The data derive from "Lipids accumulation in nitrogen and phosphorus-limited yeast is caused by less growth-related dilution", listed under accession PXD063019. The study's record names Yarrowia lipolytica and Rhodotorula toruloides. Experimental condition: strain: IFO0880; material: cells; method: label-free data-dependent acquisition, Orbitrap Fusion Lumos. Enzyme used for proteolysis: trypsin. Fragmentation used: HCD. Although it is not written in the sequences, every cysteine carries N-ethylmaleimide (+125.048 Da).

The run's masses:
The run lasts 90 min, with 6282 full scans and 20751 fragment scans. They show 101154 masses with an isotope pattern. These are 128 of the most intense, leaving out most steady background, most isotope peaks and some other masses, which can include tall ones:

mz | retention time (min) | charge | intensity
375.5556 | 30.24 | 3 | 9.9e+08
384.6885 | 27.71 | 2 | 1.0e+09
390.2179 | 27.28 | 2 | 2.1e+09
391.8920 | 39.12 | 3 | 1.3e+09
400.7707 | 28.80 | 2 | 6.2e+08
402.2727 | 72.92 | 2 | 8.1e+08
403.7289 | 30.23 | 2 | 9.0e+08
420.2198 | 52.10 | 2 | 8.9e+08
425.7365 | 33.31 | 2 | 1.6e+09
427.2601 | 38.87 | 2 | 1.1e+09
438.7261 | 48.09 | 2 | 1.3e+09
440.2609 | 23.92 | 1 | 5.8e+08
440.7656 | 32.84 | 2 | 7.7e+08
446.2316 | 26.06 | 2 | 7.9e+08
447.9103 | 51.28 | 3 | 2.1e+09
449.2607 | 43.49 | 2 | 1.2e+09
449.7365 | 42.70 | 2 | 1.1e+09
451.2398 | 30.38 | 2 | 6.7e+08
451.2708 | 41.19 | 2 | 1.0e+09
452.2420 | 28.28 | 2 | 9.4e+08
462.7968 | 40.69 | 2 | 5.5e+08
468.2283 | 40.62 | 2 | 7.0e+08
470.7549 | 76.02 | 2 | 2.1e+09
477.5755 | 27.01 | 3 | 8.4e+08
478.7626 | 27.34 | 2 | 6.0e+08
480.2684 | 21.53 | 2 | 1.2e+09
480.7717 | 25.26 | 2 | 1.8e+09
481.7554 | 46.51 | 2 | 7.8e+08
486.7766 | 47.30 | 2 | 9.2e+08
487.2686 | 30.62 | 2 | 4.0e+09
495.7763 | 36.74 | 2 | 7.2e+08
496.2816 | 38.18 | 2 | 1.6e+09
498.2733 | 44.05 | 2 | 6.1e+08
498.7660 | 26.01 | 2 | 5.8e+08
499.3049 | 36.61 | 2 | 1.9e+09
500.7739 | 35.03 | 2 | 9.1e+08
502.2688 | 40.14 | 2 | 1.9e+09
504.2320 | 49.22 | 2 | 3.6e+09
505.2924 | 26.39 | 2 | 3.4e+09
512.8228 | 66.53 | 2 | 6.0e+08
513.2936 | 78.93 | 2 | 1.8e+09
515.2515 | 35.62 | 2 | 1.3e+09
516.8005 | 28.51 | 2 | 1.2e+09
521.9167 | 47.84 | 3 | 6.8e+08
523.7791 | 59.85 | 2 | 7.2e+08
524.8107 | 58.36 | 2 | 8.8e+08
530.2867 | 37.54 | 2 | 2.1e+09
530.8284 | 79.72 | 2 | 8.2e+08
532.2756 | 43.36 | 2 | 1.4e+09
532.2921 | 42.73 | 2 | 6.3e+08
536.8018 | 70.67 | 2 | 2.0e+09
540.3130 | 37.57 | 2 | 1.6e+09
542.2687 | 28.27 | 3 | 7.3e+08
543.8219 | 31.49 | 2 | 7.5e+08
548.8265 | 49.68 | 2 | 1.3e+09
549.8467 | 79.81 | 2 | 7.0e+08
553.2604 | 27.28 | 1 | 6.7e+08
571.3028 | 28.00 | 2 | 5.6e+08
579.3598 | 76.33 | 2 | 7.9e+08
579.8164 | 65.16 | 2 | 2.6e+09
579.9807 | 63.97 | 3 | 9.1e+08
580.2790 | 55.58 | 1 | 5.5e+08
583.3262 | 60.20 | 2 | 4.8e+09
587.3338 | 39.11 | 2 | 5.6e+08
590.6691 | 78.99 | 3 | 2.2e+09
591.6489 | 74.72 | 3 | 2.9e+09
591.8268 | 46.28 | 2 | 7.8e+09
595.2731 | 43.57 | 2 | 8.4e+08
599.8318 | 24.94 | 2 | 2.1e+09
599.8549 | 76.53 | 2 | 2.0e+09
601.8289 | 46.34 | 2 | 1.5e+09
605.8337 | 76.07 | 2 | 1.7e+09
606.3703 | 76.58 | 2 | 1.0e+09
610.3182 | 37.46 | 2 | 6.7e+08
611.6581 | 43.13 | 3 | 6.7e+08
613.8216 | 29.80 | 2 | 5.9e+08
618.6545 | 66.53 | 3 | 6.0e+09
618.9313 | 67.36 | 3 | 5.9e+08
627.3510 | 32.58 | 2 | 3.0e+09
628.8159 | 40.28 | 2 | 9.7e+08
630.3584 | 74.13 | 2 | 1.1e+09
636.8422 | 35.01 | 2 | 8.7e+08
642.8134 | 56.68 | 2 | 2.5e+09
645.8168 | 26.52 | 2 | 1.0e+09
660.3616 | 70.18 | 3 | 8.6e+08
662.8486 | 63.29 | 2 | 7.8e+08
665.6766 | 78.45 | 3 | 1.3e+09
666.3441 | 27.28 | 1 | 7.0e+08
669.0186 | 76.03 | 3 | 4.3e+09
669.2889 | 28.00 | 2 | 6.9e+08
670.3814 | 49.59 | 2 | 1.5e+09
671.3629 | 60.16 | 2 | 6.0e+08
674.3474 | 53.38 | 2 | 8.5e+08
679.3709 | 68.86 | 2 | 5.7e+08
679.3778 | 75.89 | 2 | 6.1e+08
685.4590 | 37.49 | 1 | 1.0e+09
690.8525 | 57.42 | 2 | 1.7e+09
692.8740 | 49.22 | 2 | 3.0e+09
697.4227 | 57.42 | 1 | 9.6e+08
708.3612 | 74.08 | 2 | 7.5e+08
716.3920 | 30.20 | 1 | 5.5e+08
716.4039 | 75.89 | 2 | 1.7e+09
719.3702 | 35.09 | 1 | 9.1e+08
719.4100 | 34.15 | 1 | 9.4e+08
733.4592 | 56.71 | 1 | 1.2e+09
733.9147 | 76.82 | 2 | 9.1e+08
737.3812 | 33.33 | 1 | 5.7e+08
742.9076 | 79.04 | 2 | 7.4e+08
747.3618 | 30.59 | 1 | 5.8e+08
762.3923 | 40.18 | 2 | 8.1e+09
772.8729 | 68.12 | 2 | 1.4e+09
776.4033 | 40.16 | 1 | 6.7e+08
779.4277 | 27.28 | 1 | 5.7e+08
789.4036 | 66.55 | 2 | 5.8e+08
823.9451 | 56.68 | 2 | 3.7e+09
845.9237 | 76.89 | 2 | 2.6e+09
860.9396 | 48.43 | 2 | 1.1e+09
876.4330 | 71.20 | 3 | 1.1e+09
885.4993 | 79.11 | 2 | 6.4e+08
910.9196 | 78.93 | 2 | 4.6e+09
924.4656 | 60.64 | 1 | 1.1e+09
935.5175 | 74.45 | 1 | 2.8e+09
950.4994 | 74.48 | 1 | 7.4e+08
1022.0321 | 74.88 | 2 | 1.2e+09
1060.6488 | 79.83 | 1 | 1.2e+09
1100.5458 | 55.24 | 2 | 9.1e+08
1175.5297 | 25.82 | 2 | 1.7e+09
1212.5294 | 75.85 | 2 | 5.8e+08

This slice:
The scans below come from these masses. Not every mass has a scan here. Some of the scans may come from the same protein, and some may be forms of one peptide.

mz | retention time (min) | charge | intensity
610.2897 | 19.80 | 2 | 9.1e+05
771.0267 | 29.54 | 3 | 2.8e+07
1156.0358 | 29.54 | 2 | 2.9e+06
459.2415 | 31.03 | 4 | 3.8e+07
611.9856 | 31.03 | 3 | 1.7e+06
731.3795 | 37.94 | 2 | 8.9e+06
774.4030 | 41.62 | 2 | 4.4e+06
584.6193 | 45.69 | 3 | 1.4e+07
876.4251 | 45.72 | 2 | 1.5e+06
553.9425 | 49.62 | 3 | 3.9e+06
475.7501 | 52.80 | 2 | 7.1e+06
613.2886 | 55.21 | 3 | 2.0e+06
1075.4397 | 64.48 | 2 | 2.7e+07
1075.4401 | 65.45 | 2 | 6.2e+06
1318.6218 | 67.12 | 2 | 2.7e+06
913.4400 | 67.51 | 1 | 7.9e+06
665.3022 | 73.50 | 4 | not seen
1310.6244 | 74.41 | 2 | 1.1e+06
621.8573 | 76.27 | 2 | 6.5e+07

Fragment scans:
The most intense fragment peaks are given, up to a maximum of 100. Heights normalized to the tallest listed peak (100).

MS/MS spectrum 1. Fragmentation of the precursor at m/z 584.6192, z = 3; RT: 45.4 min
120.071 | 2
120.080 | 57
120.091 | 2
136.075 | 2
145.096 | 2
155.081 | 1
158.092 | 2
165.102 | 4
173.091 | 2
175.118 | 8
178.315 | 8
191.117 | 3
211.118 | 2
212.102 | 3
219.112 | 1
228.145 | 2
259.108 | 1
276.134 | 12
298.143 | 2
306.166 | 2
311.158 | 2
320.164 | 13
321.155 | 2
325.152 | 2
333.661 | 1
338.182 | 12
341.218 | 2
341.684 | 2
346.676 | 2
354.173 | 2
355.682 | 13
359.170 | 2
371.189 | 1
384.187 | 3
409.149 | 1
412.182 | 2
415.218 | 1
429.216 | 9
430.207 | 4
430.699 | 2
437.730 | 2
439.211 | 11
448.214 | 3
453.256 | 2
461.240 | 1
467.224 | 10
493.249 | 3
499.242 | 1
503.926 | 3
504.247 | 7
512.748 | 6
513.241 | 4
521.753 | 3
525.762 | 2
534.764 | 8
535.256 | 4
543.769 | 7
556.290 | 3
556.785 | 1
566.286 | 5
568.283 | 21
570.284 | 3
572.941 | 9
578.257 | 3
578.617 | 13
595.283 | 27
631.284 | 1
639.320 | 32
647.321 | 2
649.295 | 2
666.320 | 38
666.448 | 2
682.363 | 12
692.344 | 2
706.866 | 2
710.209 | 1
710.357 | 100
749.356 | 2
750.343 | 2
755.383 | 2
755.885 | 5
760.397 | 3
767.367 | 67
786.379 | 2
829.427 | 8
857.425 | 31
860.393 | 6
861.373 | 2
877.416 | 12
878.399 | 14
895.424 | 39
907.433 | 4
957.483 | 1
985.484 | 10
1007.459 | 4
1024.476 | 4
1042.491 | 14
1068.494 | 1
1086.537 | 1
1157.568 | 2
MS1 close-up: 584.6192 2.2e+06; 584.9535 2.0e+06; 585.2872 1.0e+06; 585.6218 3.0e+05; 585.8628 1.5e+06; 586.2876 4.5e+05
Top candidate: ARGPADAAFQTAQEYR
Certainty: near certain
Labelled peaks: 175.118 [y1]; 338.182 [y2]; 467.224 [y3]; 595.283 [y4]; 298.143 [y4²⁺]; 666.320 [y5]; 333.661 [y5²⁺]; 767.367 [y6]; 384.187 [y6²⁺]; 895.424 [y7]; 448.214 [y7²⁺]; 1042.491 [y8]; 521.753 [y8²⁺]; 228.145 [b2]; 453.256 [b5]; 568.283 [b6]; 639.320 [b7]; 320.164 [b7²⁺]; 710.357 [b8]; 355.682 [b8²⁺]; 857.425 [b9]; 429.216 [b9²⁺]; 985.484 [b10]; 493.249 [b10²⁺]; 1086.537 [b11]; 543.769 [b11²⁺]; 1157.568 [b12]; 158.092 [y1-NH3]; 321.155 [y2-NH3]; 578.257 [y4-NH3]; 649.295 [y5-NH3]; 325.152 [y5-NH3²⁺]; 749.356 [y6-H2O]; 750.343 [y6-NH3]; 877.416 [y7-H2O]; 878.399 [y7-NH3]; 439.211 [y7-H2O²⁺]; 1024.476 [y8-H2O]; 512.748 [y8-H2O²⁺]; 513.241 [y8-NH3²⁺]; 211.118 [b2-NH3]; 276.134 [b6-NH3²⁺]; 311.158 [b7-H2O²⁺]; 692.344 [b8-H2O]; 346.676 [b8-H2O²⁺]; 534.764 [b11-H2O²⁺]; 535.256 [b11-NH3²⁺]; 570.284 [b12-H2O²⁺]; 682.363 [a8]; 829.427 [a9]; 957.483 [a10]; 578.617 [prec-H2O³⁺]; 145.096 [int TA-CO]; 155.081 [int GP]; 173.091 [int TA]; 191.117 [int AF-CO]; 219.112 [int AF]; 120.080 [F immonium]; 136.075 [Y immonium]

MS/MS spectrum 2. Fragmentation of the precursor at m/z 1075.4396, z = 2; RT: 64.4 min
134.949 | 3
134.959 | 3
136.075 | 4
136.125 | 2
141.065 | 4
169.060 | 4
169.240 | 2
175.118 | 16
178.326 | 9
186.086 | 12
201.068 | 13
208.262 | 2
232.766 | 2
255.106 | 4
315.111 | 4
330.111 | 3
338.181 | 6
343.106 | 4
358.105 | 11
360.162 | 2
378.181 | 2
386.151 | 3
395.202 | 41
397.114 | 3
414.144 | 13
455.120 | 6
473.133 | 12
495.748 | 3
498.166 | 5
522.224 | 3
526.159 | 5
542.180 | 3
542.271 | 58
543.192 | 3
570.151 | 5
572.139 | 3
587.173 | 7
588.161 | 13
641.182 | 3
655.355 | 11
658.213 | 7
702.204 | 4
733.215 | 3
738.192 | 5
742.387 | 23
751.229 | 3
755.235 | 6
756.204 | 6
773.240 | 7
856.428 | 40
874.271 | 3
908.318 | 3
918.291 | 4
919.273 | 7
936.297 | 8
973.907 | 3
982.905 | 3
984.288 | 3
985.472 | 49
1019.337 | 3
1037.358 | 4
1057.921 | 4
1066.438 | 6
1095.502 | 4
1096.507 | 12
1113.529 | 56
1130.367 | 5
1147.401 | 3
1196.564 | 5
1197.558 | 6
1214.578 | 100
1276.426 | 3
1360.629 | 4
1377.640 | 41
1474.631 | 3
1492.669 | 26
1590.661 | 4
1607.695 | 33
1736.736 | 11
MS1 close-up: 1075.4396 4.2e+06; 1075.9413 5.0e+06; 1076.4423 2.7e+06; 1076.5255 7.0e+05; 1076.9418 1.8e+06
Top candidate: ANCEDDYTQENSIFGYR
Certainty: near certain
Labelled peaks: 175.118 [y1]; 338.181 [y2]; 395.202 [y3]; 542.271 [y4]; 655.355 [y5]; 742.387 [y6]; 856.428 [y7]; 985.472 [y8]; 1113.529 [y9]; 1214.578 [y10]; 1377.640 [y11]; 1492.669 [y12]; 1607.695 [y13]; 1736.736 [y14]; 982.905 [y15²⁺]; 186.086 [b2]; 414.144 [b3]; 658.213 [b5]; 773.240 [b6]; 936.297 [b7]; 1037.358 [b8]; 378.181 [y3-NH3]; 1096.507 [y9-NH3]; 1196.564 [y10-H2O]; 1197.558 [y10-NH3]; 1590.661 [y13-NH3]; 169.060 [b2-NH3]; 397.114 [b3-NH3]; 526.159 [b4-NH3]; 641.182 [b5-NH3]; 755.235 [b6-H2O]; 918.291 [b7-H2O]; 919.273 [b7-NH3]; 1019.337 [b8-H2O]; 1147.401 [b9-H2O]; 386.151 [a3]; 1066.438 [prec-H2O²⁺]; 315.111 [int NC-CO]; 330.111 [int CE-CO]; 343.106 [int NC]; 358.105 [int CE]; 455.120 [int CED-H2O]; 473.133 [int CED]; 587.173 [int NCED]; 588.161 [int CEDD]; 136.075 [Y immonium]

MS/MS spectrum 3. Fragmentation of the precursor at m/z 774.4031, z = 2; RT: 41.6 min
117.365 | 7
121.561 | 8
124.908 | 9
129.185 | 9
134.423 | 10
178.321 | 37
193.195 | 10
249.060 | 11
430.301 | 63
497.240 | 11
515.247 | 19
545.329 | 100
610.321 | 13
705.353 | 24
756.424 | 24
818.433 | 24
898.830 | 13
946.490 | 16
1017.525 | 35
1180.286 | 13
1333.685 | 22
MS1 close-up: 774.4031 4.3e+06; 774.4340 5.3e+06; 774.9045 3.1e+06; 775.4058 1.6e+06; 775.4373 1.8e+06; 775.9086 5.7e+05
Top candidate: ITTSQAQLSSLQDR
Certainty: very likely
Labelled peaks: 705.353 [y6]; 818.433 [y7]; 946.490 [y8]; 1333.685 [y12]; 1017.525 [b10]

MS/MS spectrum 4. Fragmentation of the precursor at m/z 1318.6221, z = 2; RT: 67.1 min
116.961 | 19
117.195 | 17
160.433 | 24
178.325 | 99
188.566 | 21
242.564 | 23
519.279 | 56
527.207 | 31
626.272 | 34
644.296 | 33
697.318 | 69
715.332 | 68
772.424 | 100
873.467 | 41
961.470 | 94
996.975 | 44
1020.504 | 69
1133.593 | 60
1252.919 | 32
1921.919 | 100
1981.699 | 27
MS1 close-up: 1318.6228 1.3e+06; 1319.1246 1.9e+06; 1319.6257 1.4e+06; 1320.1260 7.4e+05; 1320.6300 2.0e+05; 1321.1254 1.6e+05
Top candidate: EETAGGVAPGEGADYVIM[Oxidation]TPGVGLDSK
Certainty: very likely
Labelled peaks: 519.279 [y5]; 772.424 [y8]; 873.467 [y9]; 1020.504 [y10]; 1133.593 [y11]; 1921.919 [y19]; 961.470 [y19²⁺]; 996.975 [y20²⁺]; 644.296 [b7]; 715.332 [b8]; 527.207 [b6-H2O]; 626.272 [b7-H2O]; 697.318 [b8-H2O]

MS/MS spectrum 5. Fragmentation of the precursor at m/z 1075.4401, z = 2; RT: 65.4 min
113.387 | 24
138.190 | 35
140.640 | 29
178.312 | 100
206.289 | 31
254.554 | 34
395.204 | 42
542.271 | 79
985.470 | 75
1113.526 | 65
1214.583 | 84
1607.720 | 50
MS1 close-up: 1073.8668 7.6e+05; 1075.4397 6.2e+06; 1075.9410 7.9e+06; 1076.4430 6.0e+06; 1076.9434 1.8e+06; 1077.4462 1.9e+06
Same precursor as scan 2. Shared peaks include that scan's y3, y4, y8, y9, y10 and y13.
Top candidate: ANCEDDYTQENSIFGYR
Certainty: very likely
Labelled peaks: 395.204 [y3]; 542.271 [y4]; 985.470 [y8]; 1113.526 [y9]; 1214.583 [y10]; 1607.720 [y13]

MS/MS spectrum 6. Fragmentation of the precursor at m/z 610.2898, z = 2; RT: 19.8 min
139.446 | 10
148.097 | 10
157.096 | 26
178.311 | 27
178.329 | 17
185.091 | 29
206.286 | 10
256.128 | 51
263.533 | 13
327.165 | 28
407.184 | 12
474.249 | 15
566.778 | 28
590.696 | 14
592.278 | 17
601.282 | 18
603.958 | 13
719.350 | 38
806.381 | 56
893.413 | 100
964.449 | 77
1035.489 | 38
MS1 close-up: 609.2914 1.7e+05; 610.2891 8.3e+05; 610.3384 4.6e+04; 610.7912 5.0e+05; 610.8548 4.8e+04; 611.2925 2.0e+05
Top candidate: SPAASSSASPAMR
Certainty: near certain
Labelled peaks: 474.249 [y4]; 719.350 [y7]; 806.381 [y8]; 893.413 [y9]; 964.449 [y10]; 1035.489 [y11]; 566.778 [y12²⁺]; 185.091 [b2]; 256.128 [b3]; 327.165 [b4]; 157.096 [a2]; 601.282 [prec-H2O²⁺]

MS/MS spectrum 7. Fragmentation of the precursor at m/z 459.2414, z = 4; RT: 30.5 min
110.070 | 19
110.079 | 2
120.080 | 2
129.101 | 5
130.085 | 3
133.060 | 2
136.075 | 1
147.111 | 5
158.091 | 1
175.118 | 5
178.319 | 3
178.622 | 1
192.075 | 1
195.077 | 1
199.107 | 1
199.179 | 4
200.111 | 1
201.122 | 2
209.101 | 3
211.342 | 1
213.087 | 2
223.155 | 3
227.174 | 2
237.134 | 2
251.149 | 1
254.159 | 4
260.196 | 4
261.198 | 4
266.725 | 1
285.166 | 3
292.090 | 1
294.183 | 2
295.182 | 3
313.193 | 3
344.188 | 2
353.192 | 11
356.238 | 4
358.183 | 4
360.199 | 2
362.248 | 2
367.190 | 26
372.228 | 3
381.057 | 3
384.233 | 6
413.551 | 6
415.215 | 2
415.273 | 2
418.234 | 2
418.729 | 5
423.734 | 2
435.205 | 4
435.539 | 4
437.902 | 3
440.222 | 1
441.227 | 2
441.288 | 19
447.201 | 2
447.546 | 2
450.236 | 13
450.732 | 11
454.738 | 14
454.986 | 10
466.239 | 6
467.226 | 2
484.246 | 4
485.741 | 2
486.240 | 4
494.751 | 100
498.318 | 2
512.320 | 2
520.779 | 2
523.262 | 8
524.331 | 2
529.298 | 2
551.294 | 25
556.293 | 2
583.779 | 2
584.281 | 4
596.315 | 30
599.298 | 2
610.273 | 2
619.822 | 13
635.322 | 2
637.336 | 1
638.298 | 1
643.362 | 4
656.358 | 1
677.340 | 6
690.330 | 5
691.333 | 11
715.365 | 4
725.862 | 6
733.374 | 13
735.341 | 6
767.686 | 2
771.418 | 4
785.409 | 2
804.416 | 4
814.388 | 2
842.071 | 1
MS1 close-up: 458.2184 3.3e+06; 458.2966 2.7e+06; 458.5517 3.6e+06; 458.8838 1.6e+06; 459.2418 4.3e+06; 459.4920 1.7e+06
Top candidate: RQVPDHIPRPDYANR
Certainty: near certain
Labelled peaks: 175.118 [y1]; 360.199 [y3]; 523.262 [y4]; 735.341 [y6]; 494.751 [y8²⁺]; 551.294 [y9²⁺]; 619.822 [y10²⁺]; 413.551 [y10³⁺]; 677.340 [y11²⁺]; 725.862 [y12²⁺]; 484.246 [y12³⁺]; 285.166 [b2]; 384.233 [b3]; 596.315 [b5]; 733.374 [b6]; 367.190 [b6²⁺]; 423.734 [b7²⁺]; 437.902 [b11³⁺]; 158.091 [y1-NH3]; 485.741 [y8-H2O²⁺]; 486.240 [y8-NH3²⁺]; 715.365 [b6-H2O]; 358.183 [b6-H2O²⁺]; 415.215 [b7-NH3²⁺]; 356.238 [a3]; 454.738 [prec-H2O⁴⁺]; 454.986 [prec-NH3⁴⁺]; 213.087 [int PD]; 223.155 [int HI-CO]; 251.149 [int HI]; 254.159 [int PR]; 466.239 [int PRPD]; 110.070 [H immonium]; 136.075 [Y immonium]

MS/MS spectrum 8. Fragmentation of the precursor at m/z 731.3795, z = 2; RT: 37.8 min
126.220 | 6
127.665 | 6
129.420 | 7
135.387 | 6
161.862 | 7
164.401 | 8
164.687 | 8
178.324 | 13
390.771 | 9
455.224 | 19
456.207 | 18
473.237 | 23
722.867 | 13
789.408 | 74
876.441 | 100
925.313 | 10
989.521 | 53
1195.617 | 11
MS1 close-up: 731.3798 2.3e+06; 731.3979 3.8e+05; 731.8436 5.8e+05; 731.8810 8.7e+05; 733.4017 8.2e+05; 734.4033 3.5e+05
Top candidate: SASNLLSPSASTAQK
Certainty: toss-up
Labelled peaks: 789.408 [y8]; 876.441 [y9]; 989.521 [y10]; 473.237 [b5]; 455.224 [b5-H2O]; 456.207 [b5-NH3]; 722.867 [prec-NH3²⁺]

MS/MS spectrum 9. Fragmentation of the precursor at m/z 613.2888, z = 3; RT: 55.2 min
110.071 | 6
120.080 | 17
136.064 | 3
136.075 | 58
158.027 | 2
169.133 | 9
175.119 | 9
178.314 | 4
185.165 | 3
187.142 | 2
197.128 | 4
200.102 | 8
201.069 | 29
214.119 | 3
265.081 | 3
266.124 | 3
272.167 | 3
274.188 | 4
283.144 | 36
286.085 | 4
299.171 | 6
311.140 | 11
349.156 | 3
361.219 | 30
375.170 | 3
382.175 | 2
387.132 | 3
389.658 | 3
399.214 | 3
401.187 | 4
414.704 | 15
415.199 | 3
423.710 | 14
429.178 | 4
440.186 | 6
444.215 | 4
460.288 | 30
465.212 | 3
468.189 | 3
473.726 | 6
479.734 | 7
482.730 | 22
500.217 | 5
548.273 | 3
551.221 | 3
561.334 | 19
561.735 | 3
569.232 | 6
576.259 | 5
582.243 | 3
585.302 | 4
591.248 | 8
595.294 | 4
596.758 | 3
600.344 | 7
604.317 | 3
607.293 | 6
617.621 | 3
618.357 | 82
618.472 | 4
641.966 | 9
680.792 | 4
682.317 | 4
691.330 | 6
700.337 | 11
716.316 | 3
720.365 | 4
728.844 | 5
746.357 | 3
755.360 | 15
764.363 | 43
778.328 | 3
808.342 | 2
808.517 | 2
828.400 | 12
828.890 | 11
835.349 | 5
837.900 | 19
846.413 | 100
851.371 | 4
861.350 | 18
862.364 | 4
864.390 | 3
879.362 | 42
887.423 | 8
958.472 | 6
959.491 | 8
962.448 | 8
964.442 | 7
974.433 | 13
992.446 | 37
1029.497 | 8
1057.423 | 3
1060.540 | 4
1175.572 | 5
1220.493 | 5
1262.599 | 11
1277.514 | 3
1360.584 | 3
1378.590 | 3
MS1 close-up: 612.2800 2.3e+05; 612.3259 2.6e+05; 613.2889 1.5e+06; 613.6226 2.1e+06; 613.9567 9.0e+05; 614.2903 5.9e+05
Top candidate: YFAGHSDTLCGTVSVR
Certainty: near certain
Labelled peaks: 175.119 [y1]; 274.188 [y2]; 361.219 [y3]; 460.288 [y4]; 561.334 [y5]; 618.357 [y6]; 846.413 [y7]; 423.710 [y7²⁺]; 959.491 [y8]; 1060.540 [y9]; 1175.572 [y10]; 1262.599 [y11]; 700.337 [y12²⁺]; 728.844 [y13²⁺]; 764.363 [y14²⁺]; 837.900 [y15²⁺]; 311.140 [b2]; 382.175 [b3]; 576.259 [b5]; 389.658 [b7²⁺]; 879.362 [b8]; 440.186 [b8²⁺]; 992.446 [b9]; 1220.493 [b10]; 1277.514 [b11]; 1378.590 [b12]; 272.167 [y5-H2O²⁺]; 600.344 [y6-H2O]; 828.400 [y7-H2O]; 414.704 [y7-H2O²⁺]; 415.199 [y7-NH3²⁺]; 691.330 [y12-H2O²⁺]; 755.360 [y14-H2O²⁺]; 828.890 [y15-H2O²⁺]; 861.350 [b8-H2O]; 974.433 [b9-H2O]; 680.792 [b12-H2O²⁺]; 283.144 [a2]; 851.371 [a8]; 607.293 [prec-H2O³⁺]; 266.124 [int AGH]; 286.085 [int CG]; 387.132 [int CGT]; 500.217 [int TLCG]; 110.071 [H immonium]; 120.080 [F immonium]; 136.075 [Y immonium]

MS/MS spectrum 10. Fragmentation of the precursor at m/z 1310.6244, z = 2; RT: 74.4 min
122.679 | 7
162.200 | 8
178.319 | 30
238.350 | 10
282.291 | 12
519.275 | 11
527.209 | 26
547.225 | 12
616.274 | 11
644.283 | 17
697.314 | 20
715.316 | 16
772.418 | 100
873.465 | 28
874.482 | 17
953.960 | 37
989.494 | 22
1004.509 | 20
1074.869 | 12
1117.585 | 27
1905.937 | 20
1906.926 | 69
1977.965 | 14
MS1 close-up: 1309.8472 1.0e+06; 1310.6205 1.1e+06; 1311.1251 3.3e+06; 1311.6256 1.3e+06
Relative to scan 4, the neutral mass is about 16.00 Da lighter. Recurring here: that scan's b7, b8, y5, y8 and y9. Shifted by that mass: that scan's y10 to 1004.509, y11 to 1117.585, y19 to 1905.937.
Top candidate: EETAGGVAPGEGADYVIMTPGVGLDSK
Certainty: very likely
Labelled peaks: 519.275 [y5]; 772.418 [y8]; 873.465 [y9]; 1004.509 [y10]; 1117.585 [y11]; 1905.937 [y19]; 644.283 [b7]; 715.316 [b8]; 527.209 [b6-H2O]; 697.314 [b8-H2O]

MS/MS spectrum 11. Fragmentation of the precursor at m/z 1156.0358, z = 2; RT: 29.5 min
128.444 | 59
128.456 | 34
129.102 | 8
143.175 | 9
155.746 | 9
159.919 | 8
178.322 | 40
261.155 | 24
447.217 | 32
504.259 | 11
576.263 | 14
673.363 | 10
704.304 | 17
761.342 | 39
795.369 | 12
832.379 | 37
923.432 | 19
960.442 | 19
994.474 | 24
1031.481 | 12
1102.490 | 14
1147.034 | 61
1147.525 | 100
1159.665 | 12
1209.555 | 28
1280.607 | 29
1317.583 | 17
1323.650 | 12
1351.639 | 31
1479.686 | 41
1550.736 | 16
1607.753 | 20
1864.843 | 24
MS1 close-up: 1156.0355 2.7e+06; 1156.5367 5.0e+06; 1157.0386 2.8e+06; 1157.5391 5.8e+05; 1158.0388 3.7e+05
Top candidate: RFAEQYQASQAAQAGGAEGENK
Certainty: near certain
Labelled peaks: 261.155 [y2]; 447.217 [y4]; 576.263 [y5]; 761.342 [y8]; 832.379 [y9]; 960.442 [y10]; 1031.481 [y11]; 1102.490 [y12]; 1317.583 [y14]; 504.259 [b4]; 795.369 [b6]; 923.432 [b7]; 994.474 [b8]; 1209.555 [b10]; 1280.607 [b11]; 1351.639 [b12]; 1479.686 [b13]; 1550.736 [b14]; 1607.753 [b15]; 1864.843 [b18]; 129.102 [y1-H2O]; 1323.650 [a12]; 1147.034 [prec-H2O²⁺]; 1147.525 [prec-NH3²⁺]

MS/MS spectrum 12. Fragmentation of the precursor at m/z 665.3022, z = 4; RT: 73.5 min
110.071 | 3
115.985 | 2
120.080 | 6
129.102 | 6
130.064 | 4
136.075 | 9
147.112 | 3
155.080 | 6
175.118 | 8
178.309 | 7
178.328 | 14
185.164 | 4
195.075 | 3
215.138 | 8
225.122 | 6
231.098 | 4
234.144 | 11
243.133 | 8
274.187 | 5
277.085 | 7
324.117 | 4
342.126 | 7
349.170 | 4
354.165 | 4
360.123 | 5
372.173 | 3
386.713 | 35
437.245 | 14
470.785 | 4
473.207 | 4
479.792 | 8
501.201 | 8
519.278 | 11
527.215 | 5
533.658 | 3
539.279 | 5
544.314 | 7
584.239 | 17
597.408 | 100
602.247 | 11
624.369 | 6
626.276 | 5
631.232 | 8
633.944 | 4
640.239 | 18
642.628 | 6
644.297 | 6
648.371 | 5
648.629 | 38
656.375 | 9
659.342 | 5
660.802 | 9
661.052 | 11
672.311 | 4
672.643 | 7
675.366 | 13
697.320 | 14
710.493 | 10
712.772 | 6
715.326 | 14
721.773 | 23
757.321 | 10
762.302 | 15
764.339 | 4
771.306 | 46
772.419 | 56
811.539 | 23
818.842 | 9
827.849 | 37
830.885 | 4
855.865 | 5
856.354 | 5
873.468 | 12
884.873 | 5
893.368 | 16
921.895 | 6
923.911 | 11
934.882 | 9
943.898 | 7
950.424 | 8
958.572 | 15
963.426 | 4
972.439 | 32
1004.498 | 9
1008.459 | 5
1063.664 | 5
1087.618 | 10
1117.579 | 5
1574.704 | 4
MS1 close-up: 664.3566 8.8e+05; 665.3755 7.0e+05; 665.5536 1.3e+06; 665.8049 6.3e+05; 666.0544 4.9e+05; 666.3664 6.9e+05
Against scan 10, this peptide measures about 37.95 Da heavier. Shared peaks include that scan's b7, b8, y5, y8, y9, y10 and y11.
Top candidate: EETAGGVAPGEGADYVIMTPGVGLDSK with a calcium ion in place of two protons (+37.947 Da); the site is not settled
Certainty: very likely
Labelled peaks: 147.112 [y1]; 234.144 [y2]; 349.170 [y3]; 519.278 [y5]; 675.366 [y7]; 772.419 [y8]; 386.713 [y8²⁺]; 873.468 [y9]; 1004.498 [y10]; 1117.579 [y11]; 830.885 [y16²⁺]; 923.911 [y18²⁺]; 972.439 [y19²⁺]; 644.297 [b7]; 715.326 [b8]; 129.102 [y1-H2O]; 963.426 [y19-H2O²⁺]; 342.126 [b3-H2O]; 527.215 [b6-H2O]; 626.276 [b7-H2O]; 697.320 [b8-H2O]; 231.098 [a2]; 660.802 [prec-H2O⁴⁺]; 661.052 [prec-NH3⁴⁺]; 539.279 [int PGVGLD]; 136.075 [Y immonium]

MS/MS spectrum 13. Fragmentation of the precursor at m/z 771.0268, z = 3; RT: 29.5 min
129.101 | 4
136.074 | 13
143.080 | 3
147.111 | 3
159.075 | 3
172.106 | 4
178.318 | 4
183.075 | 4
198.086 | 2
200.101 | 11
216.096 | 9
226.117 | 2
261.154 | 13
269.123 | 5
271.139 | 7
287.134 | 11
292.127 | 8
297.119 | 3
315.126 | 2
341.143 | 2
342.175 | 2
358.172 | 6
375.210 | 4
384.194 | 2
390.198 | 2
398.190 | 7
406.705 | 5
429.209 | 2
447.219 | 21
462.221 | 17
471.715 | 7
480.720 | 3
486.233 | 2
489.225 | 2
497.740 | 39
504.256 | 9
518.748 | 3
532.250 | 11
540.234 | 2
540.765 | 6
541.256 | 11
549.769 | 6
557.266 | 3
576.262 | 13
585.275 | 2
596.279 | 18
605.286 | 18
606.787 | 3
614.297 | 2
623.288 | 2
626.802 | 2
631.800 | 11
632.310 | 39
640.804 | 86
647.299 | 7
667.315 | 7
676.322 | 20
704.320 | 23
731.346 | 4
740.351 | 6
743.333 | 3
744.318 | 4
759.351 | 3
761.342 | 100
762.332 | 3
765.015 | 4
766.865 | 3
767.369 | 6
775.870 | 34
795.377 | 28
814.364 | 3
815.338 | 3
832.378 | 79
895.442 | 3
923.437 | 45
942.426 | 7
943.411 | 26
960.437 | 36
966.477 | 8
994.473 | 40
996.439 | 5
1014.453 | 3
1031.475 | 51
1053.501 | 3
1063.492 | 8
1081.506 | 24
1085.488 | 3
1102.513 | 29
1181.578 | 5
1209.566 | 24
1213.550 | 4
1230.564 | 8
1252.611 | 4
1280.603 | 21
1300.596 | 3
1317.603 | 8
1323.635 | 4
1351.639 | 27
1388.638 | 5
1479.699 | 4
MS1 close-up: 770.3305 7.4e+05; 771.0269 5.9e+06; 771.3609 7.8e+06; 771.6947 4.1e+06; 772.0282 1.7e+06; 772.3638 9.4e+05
Same neutral mass as scan 11, in a different charge state and at about the same time. Recurring here: that scan's y4, y5, y8, y9, y10, y11, y12 and y14.
Top candidate: RFAEQYQASQAAQAGGAEGENK
Certainty: near certain
Labelled peaks: 147.111 [y1]; 261.154 [y2]; 390.198 [y3]; 447.219 [y4]; 576.262 [y5]; 647.299 [y6]; 704.320 [y7]; 761.342 [y8]; 832.378 [y9]; 960.437 [y10]; 480.720 [y10²⁺]; 1031.475 [y11]; 1102.513 [y12]; 1230.564 [y13]; 1317.603 [y14]; 1388.638 [y15]; 375.210 [b3]; 504.256 [b4]; 632.310 [b5]; 795.377 [b6]; 398.190 [b6²⁺]; 923.437 [b7]; 462.221 [b7²⁺]; 994.473 [b8]; 497.740 [b8²⁺]; 1081.506 [b9]; 541.256 [b9²⁺]; 1209.566 [b10]; 605.286 [b10²⁺]; 1280.603 [b11]; 640.804 [b11²⁺]; 1351.639 [b12]; 676.322 [b12²⁺]; 1479.699 [b13]; 740.351 [b13²⁺]; 775.870 [b14²⁺]; 129.101 [y1-H2O]; 429.209 [y4-H2O]; 743.333 [y8-H2O]; 744.318 [y8-NH3]; 814.364 [y9-H2O]; 942.426 [y10-H2O]; 943.411 [y10-NH3]; 471.715 [y10-H2O²⁺]; 1014.453 [y11-NH3]; 1085.488 [y12-NH3]; 1213.550 [y13-NH3]; 606.787 [y13-H2O²⁺]; 614.297 [b5-H2O]; 489.225 [b8-NH3²⁺]; 1063.492 [b9-H2O]; 532.250 [b9-H2O²⁺]; 596.279 [b10-H2O²⁺]; 631.800 [b11-H2O²⁺]; 667.315 [b12-H2O²⁺]; 731.346 [b13-H2O²⁺]; 766.865 [b14-H2O²⁺]; 895.442 [a7]; 966.477 [a8]; 1252.611 [a11]; 1323.635 [a12]; 143.080 [int AA]; 159.075 [int AS]; 172.106 [int QA-CO]; 198.086 [int SQ-H2O]; 200.101 [int QA]; 216.096 [int SQ]; 269.123 [int QAS-H2O]; 271.139 [int QAA]; 287.134 [int QAS]; 292.127 [int QY]; 342.175 [int AAQA]; 358.172 [int ASQA]; 136.074 [Y immonium]

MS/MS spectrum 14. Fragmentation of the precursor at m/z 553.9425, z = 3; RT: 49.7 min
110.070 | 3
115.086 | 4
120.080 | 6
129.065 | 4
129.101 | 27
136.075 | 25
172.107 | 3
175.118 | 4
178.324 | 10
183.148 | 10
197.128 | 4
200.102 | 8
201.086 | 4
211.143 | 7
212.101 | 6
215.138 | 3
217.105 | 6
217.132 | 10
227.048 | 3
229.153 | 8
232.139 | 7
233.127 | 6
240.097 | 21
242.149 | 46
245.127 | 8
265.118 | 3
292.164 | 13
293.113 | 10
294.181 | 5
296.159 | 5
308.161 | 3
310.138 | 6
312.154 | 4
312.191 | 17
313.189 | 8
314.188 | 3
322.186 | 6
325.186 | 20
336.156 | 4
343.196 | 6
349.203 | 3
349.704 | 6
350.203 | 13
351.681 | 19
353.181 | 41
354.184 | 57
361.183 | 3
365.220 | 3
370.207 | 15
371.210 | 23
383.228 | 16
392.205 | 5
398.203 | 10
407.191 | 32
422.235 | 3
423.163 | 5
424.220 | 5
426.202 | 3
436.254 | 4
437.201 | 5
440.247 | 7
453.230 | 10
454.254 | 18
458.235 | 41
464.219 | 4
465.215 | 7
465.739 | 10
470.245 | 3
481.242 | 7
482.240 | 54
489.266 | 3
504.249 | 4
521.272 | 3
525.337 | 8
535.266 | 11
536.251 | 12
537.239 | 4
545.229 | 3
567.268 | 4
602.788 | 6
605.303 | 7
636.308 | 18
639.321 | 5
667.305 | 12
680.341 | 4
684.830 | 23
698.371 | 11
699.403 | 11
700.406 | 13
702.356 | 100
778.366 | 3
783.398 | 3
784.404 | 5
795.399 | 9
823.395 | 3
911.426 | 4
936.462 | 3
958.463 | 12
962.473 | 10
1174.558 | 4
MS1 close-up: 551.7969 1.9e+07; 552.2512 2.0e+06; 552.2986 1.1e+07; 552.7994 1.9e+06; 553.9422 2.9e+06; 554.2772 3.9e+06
Top candidate: YKPPPDPYPFPEGR
Certainty: near certain
Labelled peaks: 175.118 [y1]; 232.139 [y2]; 361.183 [y3]; 458.235 [y4]; 605.303 [y5]; 702.356 [y6]; 351.681 [y6²⁺]; 962.473 [y8]; 1174.558 [y10]; 636.308 [y11²⁺]; 684.830 [y12²⁺]; 292.164 [b2]; 795.399 [b7]; 398.203 [b7²⁺]; 958.463 [b8]; 371.210 [b3-H2O]; 680.341 [b6-H2O]; 778.366 [b7-NH3]; 310.138 [int PPD]; 407.191 [int PPPD]; 667.305 [int PPPDPY]; 120.080 [F immonium]; 136.075 [Y immonium]

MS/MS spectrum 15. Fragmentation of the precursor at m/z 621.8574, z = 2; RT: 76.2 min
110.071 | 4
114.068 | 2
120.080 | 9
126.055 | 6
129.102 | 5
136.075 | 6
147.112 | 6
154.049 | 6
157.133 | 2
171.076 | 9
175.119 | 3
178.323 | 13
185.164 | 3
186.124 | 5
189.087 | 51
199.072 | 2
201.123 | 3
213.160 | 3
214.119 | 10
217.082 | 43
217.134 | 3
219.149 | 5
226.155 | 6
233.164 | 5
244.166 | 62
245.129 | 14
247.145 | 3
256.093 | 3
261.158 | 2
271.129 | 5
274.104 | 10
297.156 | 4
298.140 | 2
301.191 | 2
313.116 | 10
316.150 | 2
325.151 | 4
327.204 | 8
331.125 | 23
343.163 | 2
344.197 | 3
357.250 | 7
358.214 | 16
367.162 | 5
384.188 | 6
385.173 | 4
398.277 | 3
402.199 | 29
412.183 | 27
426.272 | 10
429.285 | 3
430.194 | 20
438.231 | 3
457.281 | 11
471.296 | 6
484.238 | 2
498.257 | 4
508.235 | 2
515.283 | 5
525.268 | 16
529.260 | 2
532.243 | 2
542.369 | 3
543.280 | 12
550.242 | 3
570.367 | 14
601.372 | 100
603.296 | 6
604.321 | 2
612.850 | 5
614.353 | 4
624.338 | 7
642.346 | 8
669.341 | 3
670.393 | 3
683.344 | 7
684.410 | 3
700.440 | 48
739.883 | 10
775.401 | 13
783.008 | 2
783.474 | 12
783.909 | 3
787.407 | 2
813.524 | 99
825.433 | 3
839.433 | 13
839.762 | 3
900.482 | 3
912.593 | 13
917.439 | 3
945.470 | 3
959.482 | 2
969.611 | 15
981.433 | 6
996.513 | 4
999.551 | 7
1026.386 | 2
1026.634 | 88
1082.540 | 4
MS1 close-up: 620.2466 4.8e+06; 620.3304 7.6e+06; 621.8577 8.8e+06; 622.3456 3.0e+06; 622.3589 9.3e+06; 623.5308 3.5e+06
Top candidate: SEGGVLVPFIPK
Certainty: near certain
Labelled peaks: 147.112 [y1]; 244.166 [y2]; 357.250 [y3]; 601.372 [y5]; 700.440 [y6]; 813.524 [y7]; 912.593 [y8]; 969.611 [y9]; 1026.634 [y10]; 217.082 [b2]; 274.104 [b3]; 331.125 [b4]; 430.194 [b5]; 543.280 [b6]; 642.346 [b7]; 999.551 [b10]; 129.102 [y1-H2O]; 226.155 [y2-H2O]; 199.072 [b2-H2O]; 256.093 [b3-H2O]; 313.116 [b4-H2O]; 412.183 [b5-H2O]; 525.268 [b6-H2O]; 624.338 [b7-H2O]; 189.087 [a2]; 402.199 [a5]; 515.283 [a6]; 614.353 [a7]; 612.850 [prec-H2O²⁺]; 185.164 [int VL-CO]; 213.160 [int VL]; 214.119 [int GGV]; 217.134 [int PF-CO]; 233.164 [int FI-CO]; 245.129 [int PF]; 261.158 [int FI]; 327.204 [int GGVL]; 343.163 [int EGGV]; 344.197 [int VPF]; 358.214 [int PFI]; 457.281 [int LVPF]; 120.080 [F immonium]

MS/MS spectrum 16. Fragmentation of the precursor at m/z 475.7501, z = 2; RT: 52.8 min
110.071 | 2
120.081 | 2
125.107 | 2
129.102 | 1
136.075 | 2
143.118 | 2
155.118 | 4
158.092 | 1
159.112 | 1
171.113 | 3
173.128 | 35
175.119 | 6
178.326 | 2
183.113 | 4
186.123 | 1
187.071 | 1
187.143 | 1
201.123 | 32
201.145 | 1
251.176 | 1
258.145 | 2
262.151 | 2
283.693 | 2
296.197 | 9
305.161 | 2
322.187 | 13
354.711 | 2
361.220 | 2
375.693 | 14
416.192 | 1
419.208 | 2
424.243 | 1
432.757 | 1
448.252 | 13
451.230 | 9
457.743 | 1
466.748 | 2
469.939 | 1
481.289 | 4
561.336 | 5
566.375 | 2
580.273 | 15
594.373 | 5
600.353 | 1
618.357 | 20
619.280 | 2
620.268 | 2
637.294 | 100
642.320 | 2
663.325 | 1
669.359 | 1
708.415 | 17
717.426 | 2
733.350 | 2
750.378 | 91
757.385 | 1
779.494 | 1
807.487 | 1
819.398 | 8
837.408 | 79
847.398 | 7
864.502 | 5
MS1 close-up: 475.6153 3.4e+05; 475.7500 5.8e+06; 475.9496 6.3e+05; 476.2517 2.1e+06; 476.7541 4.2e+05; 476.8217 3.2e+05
Top candidate: LSLGEEFR
Certainty: near certain
Labelled peaks: 175.119 [y1]; 322.187 [y2]; 451.230 [y3]; 580.273 [y4]; 637.294 [y5]; 750.378 [y6]; 375.693 [y6²⁺]; 837.408 [y7]; 419.208 [y7²⁺]; 201.123 [b2]; 158.092 [y1-NH3]; 305.161 [y2-NH3]; 619.280 [y5-H2O]; 620.268 [y5-NH3]; 733.350 [y6-NH3]; 819.398 [y7-H2O]; 183.113 [b2-H2O]; 296.197 [b3-H2O]; 173.128 [a2]; 466.748 [prec-H2O²⁺]; 143.118 [int LG-CO]; 171.113 [int LG]; 187.071 [int GE]; 258.145 [int SLG]; 120.081 [F immonium]

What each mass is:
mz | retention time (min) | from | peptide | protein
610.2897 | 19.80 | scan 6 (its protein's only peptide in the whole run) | SPAASSSASPAMR | D-fructose-6-phosphate amidotransferase (A0A0K3C8F4) (rests on one peptide)
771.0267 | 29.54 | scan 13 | RFAEQYQASQAAQAGGAEGENK | Nascent polypeptide-associated complex subunit beta (A0A061AKA2)
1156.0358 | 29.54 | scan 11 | RFAEQYQASQAAQAGGAEGENK | Nascent polypeptide-associated complex subunit beta (A0A061AKA2)
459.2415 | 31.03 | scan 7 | RQVPDHIPRPDYANR | Methionine aminopeptidase (A0A2T0A7N9)
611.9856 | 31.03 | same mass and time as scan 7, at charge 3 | RQVPDHIPRPDYANR | Methionine aminopeptidase (A0A2T0A7N9)
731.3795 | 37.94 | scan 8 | SASNLLSPSASTAQK (uncertain) | Rho-GAP domain-containing protein (A0A0K3CJ88), if the peptide is right
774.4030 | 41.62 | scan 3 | ITTSQAQLSSLQDR | RRM domain-containing protein (A0A0K3CIX2)
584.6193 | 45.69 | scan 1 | ARGPADAAFQTAQEYR | RRM domain-containing protein (A0A0K3CIX2)
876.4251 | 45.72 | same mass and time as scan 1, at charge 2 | ARGPADAAFQTAQEYR | RRM domain-containing protein (A0A0K3CIX2)
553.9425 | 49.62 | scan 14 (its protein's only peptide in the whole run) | YKPPPDPYPFPEGR | RHTO0S06e08746g1_1 (A0A061AXU5) (rests on one peptide)
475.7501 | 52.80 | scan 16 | LSLGEEFR | Rho-GAP domain-containing protein (A0A0K3CJ88)
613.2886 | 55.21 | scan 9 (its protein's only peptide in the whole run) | YFAGHSDTLCGTVSVR | Cystathionine gamma-synthase (A0A2T0A472) (rests on one peptide)
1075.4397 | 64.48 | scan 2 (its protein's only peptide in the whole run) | ANCEDDYTQENSIFGYR | BY PROTMAP: gi|472587268|gb|EMS24767.1| Yst0336-like domain protein [Rhodosporidium toruloides NP11] gi|647401195|emb|CDR47277.1| RHTO0S14e01398g1_1 [Rhodosporidium toruloides] (A0A0K3CA46) (rests on one peptide)
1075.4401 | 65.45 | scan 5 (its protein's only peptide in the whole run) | ANCEDDYTQENSIFGYR | BY PROTMAP: gi|472587268|gb|EMS24767.1| Yst0336-like domain protein [Rhodosporidium toruloides NP11] gi|647401195|emb|CDR47277.1| RHTO0S14e01398g1_1 [Rhodosporidium toruloides] (A0A0K3CA46) (rests on one peptide)
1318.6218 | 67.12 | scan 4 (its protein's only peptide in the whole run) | EETAGGVAPGEGADYVIM[Oxidation]TPGVGLDSK | Orotidine 5'-phosphate decarboxylase (A0A0K3C9F3) (rests on one peptide)
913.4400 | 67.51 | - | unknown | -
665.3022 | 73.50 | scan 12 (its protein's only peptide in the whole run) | EETAGGVAPGEGADYVIMTPGVGLDSK + a calcium ion in place of two protons (+37.947 Da) (site open) | Orotidine 5'-phosphate decarboxylase (A0A0K3C9F3) (rests on one peptide)
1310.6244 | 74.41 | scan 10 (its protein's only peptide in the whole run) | EETAGGVAPGEGADYVIMTPGVGLDSK | Orotidine 5'-phosphate decarboxylase (A0A0K3C9F3) (rests on one peptide)
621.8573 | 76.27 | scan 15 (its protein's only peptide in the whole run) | SEGGVLVPFIPK | tRNA-splicing endonuclease subunit Sen54 N-terminal domain-containing protein (A0A0K3CIM4) (rests on one peptide)

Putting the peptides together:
- Scans 1 and 3: 2 peptides of RRM domain-containing protein (FGENESH: predicted gene_9.90, A0A0K3CIX2). These scans cover residues 646-661 and 679-692 of its 804 residues.